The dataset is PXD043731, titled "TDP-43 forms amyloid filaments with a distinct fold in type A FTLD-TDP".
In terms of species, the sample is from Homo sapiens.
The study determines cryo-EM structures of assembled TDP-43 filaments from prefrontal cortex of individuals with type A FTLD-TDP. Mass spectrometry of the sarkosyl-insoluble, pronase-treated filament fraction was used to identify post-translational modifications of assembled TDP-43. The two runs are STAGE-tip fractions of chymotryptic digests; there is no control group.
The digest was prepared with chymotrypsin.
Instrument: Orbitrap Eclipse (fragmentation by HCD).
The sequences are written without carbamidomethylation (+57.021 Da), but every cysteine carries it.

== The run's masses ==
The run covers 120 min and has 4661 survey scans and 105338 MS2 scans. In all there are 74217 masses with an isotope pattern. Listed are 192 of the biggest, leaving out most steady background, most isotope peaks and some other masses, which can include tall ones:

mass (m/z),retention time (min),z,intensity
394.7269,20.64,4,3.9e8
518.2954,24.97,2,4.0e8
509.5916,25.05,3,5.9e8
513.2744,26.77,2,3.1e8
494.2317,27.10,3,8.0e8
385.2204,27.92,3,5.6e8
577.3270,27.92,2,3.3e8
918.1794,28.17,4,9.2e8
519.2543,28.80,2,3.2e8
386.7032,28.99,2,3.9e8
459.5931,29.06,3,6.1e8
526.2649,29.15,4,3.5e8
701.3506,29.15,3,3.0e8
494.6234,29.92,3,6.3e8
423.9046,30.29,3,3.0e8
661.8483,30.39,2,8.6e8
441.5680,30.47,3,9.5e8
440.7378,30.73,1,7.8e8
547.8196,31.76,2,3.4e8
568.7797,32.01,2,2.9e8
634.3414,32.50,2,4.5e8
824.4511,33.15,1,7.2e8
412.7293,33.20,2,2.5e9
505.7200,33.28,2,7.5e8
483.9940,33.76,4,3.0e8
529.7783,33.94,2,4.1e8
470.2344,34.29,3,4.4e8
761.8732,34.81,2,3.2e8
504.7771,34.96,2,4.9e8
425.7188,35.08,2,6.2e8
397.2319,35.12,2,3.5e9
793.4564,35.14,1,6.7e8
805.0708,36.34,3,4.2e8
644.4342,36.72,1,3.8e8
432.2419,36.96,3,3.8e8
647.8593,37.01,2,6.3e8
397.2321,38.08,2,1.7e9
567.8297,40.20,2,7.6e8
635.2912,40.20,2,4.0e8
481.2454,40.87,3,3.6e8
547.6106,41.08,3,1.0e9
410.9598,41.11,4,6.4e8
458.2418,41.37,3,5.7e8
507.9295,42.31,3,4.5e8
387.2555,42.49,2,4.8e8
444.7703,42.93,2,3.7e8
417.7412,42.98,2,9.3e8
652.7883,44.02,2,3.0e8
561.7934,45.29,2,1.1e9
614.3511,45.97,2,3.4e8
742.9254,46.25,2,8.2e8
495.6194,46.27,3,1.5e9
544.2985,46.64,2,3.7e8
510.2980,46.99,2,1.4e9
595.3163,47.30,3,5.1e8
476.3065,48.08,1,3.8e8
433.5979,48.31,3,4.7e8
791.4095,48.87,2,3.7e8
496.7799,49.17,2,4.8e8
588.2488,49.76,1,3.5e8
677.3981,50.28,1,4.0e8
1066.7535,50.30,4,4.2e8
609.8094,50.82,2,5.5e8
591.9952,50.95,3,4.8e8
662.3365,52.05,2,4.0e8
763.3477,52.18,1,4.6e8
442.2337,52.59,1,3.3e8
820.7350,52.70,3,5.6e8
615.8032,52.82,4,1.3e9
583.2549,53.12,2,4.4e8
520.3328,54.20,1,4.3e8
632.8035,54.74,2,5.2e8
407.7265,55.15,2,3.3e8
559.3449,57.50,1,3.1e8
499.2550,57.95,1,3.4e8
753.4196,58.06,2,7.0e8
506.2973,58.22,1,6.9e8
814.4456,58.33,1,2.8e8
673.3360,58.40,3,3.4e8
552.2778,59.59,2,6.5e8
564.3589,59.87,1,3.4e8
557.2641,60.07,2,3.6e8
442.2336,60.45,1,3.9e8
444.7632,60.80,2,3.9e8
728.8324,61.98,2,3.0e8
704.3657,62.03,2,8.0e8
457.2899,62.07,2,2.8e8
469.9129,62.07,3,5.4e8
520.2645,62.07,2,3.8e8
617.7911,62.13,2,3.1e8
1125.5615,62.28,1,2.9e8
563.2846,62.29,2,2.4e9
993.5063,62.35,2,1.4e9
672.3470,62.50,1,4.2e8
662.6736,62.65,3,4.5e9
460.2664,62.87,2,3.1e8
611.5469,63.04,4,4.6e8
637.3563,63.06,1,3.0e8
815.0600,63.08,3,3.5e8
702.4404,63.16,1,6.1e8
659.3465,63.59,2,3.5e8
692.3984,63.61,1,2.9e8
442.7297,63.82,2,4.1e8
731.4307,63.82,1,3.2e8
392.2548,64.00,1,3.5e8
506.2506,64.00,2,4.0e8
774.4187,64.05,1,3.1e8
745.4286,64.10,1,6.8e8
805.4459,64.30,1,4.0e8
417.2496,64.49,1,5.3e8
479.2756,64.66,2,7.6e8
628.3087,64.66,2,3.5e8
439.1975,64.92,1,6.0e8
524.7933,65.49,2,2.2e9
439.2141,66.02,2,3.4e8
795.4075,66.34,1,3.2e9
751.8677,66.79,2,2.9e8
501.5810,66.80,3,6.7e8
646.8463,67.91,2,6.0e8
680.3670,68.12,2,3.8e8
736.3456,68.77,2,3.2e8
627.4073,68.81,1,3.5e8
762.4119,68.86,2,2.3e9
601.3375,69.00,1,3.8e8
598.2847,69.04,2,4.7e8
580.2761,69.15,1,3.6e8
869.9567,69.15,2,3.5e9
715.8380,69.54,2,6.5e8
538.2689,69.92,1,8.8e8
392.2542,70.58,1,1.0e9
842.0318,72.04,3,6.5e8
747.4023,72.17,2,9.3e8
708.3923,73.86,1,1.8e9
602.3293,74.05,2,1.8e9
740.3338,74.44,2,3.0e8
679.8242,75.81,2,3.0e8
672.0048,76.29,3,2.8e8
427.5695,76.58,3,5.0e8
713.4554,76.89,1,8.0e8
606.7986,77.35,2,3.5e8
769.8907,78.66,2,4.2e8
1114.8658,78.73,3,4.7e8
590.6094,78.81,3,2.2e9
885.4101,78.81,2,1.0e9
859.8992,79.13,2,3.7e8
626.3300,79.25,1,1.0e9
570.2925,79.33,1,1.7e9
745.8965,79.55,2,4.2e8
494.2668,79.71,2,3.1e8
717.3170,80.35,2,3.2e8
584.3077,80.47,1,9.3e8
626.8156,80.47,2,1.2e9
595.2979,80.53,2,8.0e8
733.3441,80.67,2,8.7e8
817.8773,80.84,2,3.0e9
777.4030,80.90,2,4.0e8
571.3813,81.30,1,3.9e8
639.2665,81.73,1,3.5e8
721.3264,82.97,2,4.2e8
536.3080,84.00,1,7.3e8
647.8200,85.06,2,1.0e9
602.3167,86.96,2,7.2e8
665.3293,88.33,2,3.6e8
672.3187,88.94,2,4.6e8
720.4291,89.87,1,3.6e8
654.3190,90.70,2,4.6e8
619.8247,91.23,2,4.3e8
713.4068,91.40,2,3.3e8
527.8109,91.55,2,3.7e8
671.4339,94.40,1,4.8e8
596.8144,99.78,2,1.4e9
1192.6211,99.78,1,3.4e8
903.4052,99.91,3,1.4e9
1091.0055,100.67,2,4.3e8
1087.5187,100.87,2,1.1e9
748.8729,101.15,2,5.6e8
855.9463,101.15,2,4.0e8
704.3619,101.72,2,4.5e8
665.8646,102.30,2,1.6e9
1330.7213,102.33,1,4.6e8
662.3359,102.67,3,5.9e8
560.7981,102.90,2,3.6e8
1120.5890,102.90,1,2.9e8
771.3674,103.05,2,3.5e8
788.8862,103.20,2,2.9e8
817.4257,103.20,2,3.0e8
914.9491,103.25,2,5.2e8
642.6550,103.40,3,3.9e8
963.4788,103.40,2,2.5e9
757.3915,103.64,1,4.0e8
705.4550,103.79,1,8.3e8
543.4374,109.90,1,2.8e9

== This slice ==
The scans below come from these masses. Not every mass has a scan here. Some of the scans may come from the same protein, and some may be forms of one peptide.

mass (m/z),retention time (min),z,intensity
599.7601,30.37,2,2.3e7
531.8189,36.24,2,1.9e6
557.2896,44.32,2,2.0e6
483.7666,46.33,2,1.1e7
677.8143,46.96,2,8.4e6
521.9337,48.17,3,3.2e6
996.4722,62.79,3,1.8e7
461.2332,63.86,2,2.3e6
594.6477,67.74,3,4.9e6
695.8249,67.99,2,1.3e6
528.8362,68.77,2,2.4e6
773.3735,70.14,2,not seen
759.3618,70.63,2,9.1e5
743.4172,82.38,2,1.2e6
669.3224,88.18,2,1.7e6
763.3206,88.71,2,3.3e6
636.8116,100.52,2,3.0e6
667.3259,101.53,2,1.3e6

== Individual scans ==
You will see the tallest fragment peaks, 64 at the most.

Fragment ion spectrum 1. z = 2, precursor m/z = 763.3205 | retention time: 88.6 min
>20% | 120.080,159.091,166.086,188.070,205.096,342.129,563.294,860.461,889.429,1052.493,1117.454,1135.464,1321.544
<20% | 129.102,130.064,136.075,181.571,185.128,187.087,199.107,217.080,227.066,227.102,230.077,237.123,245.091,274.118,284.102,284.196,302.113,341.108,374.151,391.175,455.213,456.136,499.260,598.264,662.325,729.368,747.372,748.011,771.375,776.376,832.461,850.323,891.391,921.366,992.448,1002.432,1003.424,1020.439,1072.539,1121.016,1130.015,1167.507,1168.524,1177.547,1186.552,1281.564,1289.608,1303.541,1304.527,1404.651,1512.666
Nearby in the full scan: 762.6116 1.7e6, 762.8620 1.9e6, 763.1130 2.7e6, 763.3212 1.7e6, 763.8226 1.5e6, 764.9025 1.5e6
Candidate peptides: {"EDNDYGRAVDWW": 0.99}
From: RAC-beta serine/threonine-protein kinase (AKT2, P31751) (or a close relative)
Matched peaks: imm. Y = 136.08; imm. W = 159.09; y1-H2O = 187.09; y1 = 205.10; a2 = 217.08; b2-H2O = 227.07; internal DN = 230.08; internal DW-CO = 274.12; internal DW = 302.11; b3-H2O = 341.11; y2 = 391.18; b4-H2O = 456.14; b7 = 850.32; y7 = 889.43; b8 = 921.37; b9-H2O = 1002.43; b9 = 1020.44; y8 = 1052.49; b10-H2O = 1117.45; b10 = 1135.46; y9 = 1167.51; y10 = 1281.56; b11-H2O = 1303.54; b11-NH3 = 1304.53; b11 = 1321.54

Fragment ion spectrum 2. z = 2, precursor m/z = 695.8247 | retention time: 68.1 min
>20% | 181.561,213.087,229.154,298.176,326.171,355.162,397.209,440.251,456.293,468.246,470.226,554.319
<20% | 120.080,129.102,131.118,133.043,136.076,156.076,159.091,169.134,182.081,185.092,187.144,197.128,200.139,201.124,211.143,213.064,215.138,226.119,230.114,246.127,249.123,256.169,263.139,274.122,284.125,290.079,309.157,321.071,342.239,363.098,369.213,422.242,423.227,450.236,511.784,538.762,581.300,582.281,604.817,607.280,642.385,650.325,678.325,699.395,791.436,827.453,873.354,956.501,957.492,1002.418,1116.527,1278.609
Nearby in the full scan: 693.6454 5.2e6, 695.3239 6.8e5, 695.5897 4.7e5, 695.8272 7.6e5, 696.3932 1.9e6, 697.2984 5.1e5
Candidate peptides: {"LCCEQGWPARL as its M+1 isotope": 0.90}
From: Man(5)GlcNAc(2)-PP-dolichol translocation protein RFT1 (RFT1, Q96AA3)
Matched peaks: imm. C(cam) = 133.04; imm. W = 159.09; a2 = 246.13; b2 = 274.12; y4 = 456.29; y6 = 699.40; y7 = 827.45; y8 = 956.50; y9 = 1116.53

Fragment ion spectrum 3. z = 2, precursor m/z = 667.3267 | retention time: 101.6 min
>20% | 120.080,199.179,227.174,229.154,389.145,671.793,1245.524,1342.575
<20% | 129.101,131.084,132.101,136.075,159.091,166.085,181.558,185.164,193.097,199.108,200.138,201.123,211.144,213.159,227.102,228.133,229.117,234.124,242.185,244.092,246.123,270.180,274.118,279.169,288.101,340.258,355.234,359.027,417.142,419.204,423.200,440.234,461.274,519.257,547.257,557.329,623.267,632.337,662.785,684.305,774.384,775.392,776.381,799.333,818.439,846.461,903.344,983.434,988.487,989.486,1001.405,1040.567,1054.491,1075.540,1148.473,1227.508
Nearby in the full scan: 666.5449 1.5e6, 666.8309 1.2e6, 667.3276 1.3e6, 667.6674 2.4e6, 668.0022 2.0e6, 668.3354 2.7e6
Candidate peptides: {"[Acetyl]-MNEVSVIKEGW": 0.90}
From: RAC-beta serine/threonine-protein kinase (AKT2, P31751)
Matched peaks: imm. W = 159.09; b2 = 288.10; a3 = 389.15; b3 = 417.14; y4 = 519.26; y5 = 632.34; b6-H2O = 684.31; y7 = 818.44

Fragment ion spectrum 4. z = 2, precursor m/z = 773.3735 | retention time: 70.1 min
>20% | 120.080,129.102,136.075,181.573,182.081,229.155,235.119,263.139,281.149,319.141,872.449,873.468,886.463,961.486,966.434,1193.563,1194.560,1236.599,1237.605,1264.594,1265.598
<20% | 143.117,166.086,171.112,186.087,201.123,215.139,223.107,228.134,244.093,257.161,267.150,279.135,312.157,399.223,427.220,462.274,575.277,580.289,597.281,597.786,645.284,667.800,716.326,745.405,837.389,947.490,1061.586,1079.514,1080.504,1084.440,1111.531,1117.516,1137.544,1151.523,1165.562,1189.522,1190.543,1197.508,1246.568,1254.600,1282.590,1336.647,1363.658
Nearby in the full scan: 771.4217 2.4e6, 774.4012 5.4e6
Candidate peptides: {"FFERQEELGGAVY as its M+1 isotope": 0.98}
From: Integrin alpha-7 (ITGA7, Q13683)
Matched peaks: imm. F = 120.08; imm. Y = 136.08; y1 = 182.08; internal GGA = 186.09; internal LGG = 228.13; y2-H2O = 263.14; a2 = 267.15; y2 = 281.15; b4 = 580.29; b10++ = 597.28; b10++ isotope = 597.79; b6 = 837.39; b7 = 966.43; b8 = 1079.51; a10 = 1165.56; b10 = 1193.56; b10 isotope = 1194.56; a11 = 1236.60; a11 isotope = 1237.61; b11-H2O = 1246.57; b11 = 1264.59; b11 isotope = 1265.60; b12 = 1363.66

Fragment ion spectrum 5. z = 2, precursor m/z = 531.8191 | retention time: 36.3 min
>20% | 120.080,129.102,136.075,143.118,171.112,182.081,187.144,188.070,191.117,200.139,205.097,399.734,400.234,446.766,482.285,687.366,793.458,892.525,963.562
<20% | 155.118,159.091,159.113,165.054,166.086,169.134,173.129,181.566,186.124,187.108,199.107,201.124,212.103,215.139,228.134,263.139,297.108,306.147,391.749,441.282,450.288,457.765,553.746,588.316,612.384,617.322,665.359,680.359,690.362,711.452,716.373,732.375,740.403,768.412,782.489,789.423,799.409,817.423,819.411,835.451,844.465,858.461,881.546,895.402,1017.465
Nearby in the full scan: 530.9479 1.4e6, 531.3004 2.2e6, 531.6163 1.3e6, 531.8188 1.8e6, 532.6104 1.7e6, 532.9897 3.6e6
Candidate peptides: {"VAVKRVIDY": 0.98}
From: Electron transfer flavoprotein subunit beta (ETFB, P38117)
Matched peaks: imm. Y = 136.08; a2 = 143.12; b2 = 171.11; y1 = 182.08; y2 = 297.11; b8++ = 441.28; y7++ = 446.77; y8++ = 482.29; y5 = 665.36; y6 = 793.46; y7 = 892.53; y8 = 963.56

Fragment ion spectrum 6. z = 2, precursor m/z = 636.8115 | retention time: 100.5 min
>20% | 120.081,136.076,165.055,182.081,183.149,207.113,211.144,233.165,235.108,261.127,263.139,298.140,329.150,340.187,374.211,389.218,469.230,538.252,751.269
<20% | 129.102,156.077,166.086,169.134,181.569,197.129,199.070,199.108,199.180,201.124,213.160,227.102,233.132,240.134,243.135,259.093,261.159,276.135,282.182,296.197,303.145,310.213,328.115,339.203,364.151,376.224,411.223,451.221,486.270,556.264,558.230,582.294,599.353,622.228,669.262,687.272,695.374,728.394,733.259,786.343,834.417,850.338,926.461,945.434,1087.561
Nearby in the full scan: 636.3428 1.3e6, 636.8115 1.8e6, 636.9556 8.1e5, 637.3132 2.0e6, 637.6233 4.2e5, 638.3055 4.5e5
Candidate peptides: {"IFQPIEESFY": 0.99}
From: Man(5)GlcNAc(2)-PP-dolichol translocation protein RFT1 (RFT1, Q96AA3)
Matched peaks: imm. F = 120.08; imm. Y = 136.08; y1 = 182.08; a2 = 233.17; b2 = 261.16; y2 = 329.15; internal QPI = 339.20; internal PIE = 340.19; internal ESF = 364.15; b3 = 389.22; internal PIEE = 469.23; b4 = 486.27; internal PIEES = 556.26; b5 = 599.35; b6 = 728.39; b8-H2O = 926.46

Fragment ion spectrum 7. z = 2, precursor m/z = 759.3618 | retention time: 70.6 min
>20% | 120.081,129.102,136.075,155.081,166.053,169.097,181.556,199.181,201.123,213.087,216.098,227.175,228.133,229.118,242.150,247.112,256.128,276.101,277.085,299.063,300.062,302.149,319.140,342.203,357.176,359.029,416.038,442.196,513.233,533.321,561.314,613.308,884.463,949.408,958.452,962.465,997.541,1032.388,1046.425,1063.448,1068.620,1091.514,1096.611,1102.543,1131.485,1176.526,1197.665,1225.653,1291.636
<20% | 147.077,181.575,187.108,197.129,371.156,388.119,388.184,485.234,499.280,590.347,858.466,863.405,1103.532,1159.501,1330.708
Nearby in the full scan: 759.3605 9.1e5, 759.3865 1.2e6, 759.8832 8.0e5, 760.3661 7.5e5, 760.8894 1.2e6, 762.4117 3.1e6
Candidate peptides: {"DLILNSDINSNHY": 0.90}
From: Cytosolic carboxypeptidase 1 (AGTPBP1, Q9UPW5)
Matched peaks: imm. Y = 136.08; a2 = 201.12; b2 = 229.12; y2 = 319.14; b3 = 342.20; b8 = 884.46; y8 = 949.41; y9-NH3 = 1046.43; y9 = 1063.45; y10-NH3 = 1159.50; y10 = 1176.53

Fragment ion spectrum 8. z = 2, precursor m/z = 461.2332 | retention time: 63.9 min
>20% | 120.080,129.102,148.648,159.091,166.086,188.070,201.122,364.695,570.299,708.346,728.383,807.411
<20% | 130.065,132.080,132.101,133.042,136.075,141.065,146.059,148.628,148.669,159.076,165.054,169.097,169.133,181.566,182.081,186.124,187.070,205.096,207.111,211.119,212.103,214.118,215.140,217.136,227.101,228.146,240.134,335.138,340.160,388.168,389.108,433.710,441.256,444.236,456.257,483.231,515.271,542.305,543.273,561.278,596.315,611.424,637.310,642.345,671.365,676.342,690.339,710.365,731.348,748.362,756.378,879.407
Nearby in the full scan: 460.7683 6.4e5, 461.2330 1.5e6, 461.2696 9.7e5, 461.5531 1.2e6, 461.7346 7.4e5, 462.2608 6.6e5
Candidate peptides: {"GGVAREWF": 0.99}
From: E3 ubiquitin-protein ligase Itchy homolog (ITCH, Q96J02) (or a close relative)
Matched peaks: imm. F = 120.08; imm. W = 159.09; y1 = 166.09; a3 = 186.12; b3 = 214.12; internal AR = 228.15; b5 = 441.26; internal VARE = 456.26; a6 = 542.31; b6 = 570.30; y4 = 637.31; y5-H2O = 690.34; y5 = 708.35; a7 = 728.38; b7 = 756.38; y6 = 807.41

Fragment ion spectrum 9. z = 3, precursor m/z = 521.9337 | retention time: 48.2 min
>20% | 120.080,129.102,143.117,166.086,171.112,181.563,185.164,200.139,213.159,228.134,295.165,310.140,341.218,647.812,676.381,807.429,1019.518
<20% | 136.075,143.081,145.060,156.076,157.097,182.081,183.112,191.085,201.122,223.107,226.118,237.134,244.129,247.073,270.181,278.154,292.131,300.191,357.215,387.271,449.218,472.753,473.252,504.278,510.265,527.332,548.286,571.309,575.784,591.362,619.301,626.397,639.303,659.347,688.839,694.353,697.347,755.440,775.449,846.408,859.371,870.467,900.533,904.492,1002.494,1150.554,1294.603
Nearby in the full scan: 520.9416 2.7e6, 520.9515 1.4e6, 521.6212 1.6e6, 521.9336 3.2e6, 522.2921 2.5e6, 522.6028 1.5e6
Candidate peptides: {"AVVGSMDEVKVGNKM": 0.99}
From: Septin-10 (SEPTIN10, Q9P0V9)
Matched peaks: a2 = 143.12; b2 = 171.11; internal VGS-H2O = 226.12; internal VGS = 244.13; b3 = 270.18; y2 = 278.15; internal EVK = 357.22; y4 = 449.22; y9++ = 510.27; y5 = 548.29; y10++ = 575.78; y11++ = 619.30; y12-NH3++ = 639.30; y12++ = 647.81; y6 = 676.38; y13++ = 697.35; y7 = 775.45; y8 = 904.49; y9-NH3 = 1002.49; y9 = 1019.52; y10 = 1150.55; y12 = 1294.60

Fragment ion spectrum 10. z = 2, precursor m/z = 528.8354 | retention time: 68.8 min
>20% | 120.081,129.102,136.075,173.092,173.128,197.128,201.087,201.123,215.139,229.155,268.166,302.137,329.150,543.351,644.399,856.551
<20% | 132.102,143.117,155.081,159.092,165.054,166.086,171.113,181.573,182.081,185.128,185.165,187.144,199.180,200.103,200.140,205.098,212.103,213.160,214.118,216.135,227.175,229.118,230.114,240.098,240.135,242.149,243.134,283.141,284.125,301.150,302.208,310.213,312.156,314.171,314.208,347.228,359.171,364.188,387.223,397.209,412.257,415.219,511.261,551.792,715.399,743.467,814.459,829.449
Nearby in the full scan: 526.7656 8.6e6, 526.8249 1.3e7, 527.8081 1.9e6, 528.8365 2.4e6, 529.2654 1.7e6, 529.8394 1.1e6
Candidate peptides: {"TVIVTPVSKL": 0.99}
From: E3 ubiquitin-protein ligase Itchy homolog (ITCH, Q96J02)
Matched peaks: y1 = 132.10; a2 = 173.13; b2 = 201.12; b3 = 314.21; y3 = 347.23; internal PVSK = 412.26; y5 = 543.35; y6 = 644.40; y7 = 743.47; y8 = 856.55

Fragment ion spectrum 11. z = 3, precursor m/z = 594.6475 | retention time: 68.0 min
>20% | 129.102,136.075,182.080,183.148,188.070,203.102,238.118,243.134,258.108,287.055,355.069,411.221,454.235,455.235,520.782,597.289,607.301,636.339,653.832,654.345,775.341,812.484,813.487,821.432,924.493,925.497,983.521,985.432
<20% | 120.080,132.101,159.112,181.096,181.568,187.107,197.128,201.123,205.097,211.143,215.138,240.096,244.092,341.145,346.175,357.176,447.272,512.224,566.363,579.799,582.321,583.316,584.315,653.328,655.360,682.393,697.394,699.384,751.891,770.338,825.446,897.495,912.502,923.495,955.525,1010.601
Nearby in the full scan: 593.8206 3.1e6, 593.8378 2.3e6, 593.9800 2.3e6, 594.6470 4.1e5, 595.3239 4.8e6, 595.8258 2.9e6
Candidate peptides: no reliable match

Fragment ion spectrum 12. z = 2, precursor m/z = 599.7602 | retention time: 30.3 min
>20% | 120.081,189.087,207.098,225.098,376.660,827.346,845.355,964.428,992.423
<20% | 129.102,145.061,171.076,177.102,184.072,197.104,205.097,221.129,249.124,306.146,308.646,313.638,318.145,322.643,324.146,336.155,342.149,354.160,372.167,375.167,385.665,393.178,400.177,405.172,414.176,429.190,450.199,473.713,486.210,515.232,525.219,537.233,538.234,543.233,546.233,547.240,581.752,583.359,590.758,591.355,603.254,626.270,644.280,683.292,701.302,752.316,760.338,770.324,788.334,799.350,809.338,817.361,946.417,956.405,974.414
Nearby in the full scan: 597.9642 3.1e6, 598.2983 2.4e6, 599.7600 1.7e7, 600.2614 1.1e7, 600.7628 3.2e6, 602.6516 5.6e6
Candidate peptides: {"HSFGGGTGSGFTS": 0.90}
Matched peaks: imm. F = 120.08; internal GS = 145.06; internal FG-CO = 177.10; y2-H2O = 189.09; a2 = 197.10; internal FG = 205.10; y2 = 207.10; internal FT-CO = 221.13; b2 = 225.10; internal FT = 249.12; internal GFT = 306.15; b7-H2O++ = 313.64; b7++ = 322.64; y3-H2O = 336.16; b8-H2O++ = 342.15; b3 = 372.17; b9-H2O++ = 385.67; y4-H2O = 393.18; b10-H2O++ = 414.18; b4 = 429.19; b5 = 486.21; b6-H2O = 525.22; y6-H2O = 537.23; b12-H2O++ = 538.23; b6 = 543.23; b12++ = 547.24; p-H2O++ = 590.76; b7-H2O = 626.27; b7 = 644.28; b8-H2O = 683.29; b8 = 701.30; y9-H2O = 752.32; a9 = 760.34; b9 = 788.33; y10-H2O = 809.34; a10 = 817.36; b10 = 845.36; y11-H2O = 956.41; a11 = 964.43; y11 = 974.41; b11 = 992.42

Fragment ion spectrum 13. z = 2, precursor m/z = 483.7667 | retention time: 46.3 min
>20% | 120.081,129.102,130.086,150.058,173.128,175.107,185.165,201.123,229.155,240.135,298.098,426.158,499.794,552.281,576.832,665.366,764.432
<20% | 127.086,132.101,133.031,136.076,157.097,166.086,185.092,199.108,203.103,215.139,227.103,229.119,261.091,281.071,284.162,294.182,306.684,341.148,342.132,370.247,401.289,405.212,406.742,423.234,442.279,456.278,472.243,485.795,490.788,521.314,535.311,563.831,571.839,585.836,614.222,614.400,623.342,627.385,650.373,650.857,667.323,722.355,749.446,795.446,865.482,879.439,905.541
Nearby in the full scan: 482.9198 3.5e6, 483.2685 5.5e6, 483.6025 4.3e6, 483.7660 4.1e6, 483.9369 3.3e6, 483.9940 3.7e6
Candidate peptides: {"TTVIERTF": 0.99}
From: RAC-beta serine/threonine-protein kinase (AKT2, P31751) (or a close relative)
Matched peaks: imm. F = 120.08; y1 = 166.09; a2 = 175.11; b2-H2O = 185.09; b2 = 203.10; b3-H2O = 284.16; y3 = 423.23; y4 = 552.28; y5 = 665.37; y6 = 764.43; y7 = 865.48

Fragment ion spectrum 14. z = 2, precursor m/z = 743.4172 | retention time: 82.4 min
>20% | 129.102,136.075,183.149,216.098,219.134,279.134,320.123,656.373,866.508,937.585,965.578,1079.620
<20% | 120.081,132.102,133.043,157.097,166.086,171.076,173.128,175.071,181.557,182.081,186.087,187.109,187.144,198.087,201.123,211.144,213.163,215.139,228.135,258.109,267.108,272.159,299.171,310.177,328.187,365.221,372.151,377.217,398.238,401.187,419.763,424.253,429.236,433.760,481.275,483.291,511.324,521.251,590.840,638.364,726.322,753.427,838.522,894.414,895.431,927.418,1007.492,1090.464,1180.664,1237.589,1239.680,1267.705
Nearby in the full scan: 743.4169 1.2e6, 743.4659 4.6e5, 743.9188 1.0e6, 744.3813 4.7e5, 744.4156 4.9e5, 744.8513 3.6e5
Candidate peptides: {"AVRTLDPLVNTSSL": 0.99}
From: Cytosolic carboxypeptidase 1 (AGTPBP1, Q9UPW5)
Matched peaks: y1 = 132.10; internal SS = 175.07; internal PL-CO = 183.15; internal TL-CO = 187.14; internal NT-H2O = 198.09; y2-H2O = 201.12; internal PL = 211.14; internal TL = 215.14; internal NT = 216.10; y2 = 219.13; b7++ = 377.22; internal PLVN = 424.25; b8++ = 433.76; b9++ = 483.29; y5 = 521.25; b11++ = 590.84; b6-H2O = 638.36; b6 = 656.37; b7 = 753.43; b8 = 866.51; a9 = 937.59; b9 = 965.58; b10 = 1079.62; b11 = 1180.66; b12 = 1267.71

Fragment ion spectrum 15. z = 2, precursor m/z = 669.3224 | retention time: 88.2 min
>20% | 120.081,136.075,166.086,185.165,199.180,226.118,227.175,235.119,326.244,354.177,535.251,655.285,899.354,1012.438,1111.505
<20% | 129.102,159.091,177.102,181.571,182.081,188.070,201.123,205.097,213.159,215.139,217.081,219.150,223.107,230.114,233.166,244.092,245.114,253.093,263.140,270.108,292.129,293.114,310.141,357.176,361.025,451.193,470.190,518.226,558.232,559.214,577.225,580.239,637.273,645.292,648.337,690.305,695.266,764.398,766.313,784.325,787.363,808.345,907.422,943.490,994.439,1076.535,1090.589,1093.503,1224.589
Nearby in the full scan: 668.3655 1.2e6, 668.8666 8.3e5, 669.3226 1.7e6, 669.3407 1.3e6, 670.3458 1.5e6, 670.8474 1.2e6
Candidate peptides: {"EGFNEILPQQY": 0.99}
From: E3 ubiquitin-protein ligase Itchy homolog (ITCH, Q96J02)
Matched peaks: imm. F = 120.08; imm. Y = 136.08; y1 = 182.08; y2-H2O = 292.13; y2-NH3 = 293.11; y2 = 310.14; y4-NH3 = 518.23; y4 = 535.25; b5-H2O = 559.21; b5 = 577.23; y5 = 648.34; b6 = 690.31

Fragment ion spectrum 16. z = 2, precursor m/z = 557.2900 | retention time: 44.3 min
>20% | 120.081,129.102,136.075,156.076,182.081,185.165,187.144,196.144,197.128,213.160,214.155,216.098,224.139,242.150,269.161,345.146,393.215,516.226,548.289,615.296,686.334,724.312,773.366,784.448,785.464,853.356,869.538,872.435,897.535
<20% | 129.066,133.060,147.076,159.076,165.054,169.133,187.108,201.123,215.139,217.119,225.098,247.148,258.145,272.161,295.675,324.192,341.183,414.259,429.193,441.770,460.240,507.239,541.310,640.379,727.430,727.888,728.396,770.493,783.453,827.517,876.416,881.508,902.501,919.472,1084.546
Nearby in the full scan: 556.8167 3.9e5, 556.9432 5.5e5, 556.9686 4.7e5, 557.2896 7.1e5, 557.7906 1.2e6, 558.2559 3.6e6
Candidate peptides: {"QIVSAVSCIH": 0.99}
From: Serine/threonine-protein kinase Nek9 (NEK9, Q8TD19)
Matched peaks: y1 = 156.08; a2 = 214.16; b2-H2O = 224.14; b2 = 242.15; internal VSA = 258.15; y2 = 269.16; b3-NH3 = 324.19; y3 = 429.19; y4 = 516.23; p-H2O++ = 548.29; y5 = 615.30; y6 = 686.33; y7 = 773.37; y8 = 872.44

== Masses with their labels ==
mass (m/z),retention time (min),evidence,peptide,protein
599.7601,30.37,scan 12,HSFGGGTGSGFTS,-
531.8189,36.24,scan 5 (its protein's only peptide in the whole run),VAVKRVIDY,ETFB (rests on one peptide)
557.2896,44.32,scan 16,QIVSAVSCIH,NEK9
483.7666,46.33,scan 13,TTVIERTF,AKT2 (or a close relative)
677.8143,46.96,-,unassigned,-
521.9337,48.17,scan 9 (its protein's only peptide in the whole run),AVVGSMDEVKVGNKM,SEPTIN10 (rests on one peptide)
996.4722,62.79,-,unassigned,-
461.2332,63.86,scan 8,GGVAREWF,ITCH (or a close relative)
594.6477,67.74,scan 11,unassigned,-
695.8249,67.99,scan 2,LCCEQGWPARL as its M+1 isotope,RFT1
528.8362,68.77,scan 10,TVIVTPVSKL,ITCH
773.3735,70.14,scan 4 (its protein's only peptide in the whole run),FFERQEELGGAVY as its M+1 isotope,ITGA7 (rests on one peptide)
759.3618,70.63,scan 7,DLILNSDINSNHY,AGTPBP1
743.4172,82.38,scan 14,AVRTLDPLVNTSSL,AGTPBP1
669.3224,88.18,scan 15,EGFNEILPQQY,ITCH
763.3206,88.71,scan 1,EDNDYGRAVDWW,AKT2 (or a close relative)
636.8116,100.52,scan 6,IFQPIEESFY,RFT1
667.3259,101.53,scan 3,[Acetyl]-MNEVSVIKEGW,AKT2

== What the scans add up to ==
- Scans 1, 3 and 13: 3 peptides of RAC-beta serine/threonine-protein kinase (AKT2, P31751). These scans cover residues 1-11, 81-88 and 323-334 of its 481 residues. 2 of the peptides could also come from a close relative.
- Scans 2 and 6: 2 peptides of Man(5)GlcNAc(2)-PP-dolichol translocation protein RFT1 (RFT1, Q96AA3). These scans cover residues 292-301 and 489-499 of its 541 residues.
- Scans 7 and 14: 2 peptides of Cytosolic carboxypeptidase 1 (AGTPBP1, Q9UPW5). These scans cover residues 307-320 and 733-745 of its 1226 residues.
- Scans 8, 10 and 15: 3 peptides of E3 ubiquitin-protein ligase Itchy homolog (ITCH, Q96J02). These scans cover residues 70-79, 590-597 and 759-769 of its 903 residues. 1 of the peptides could also come from a close relative.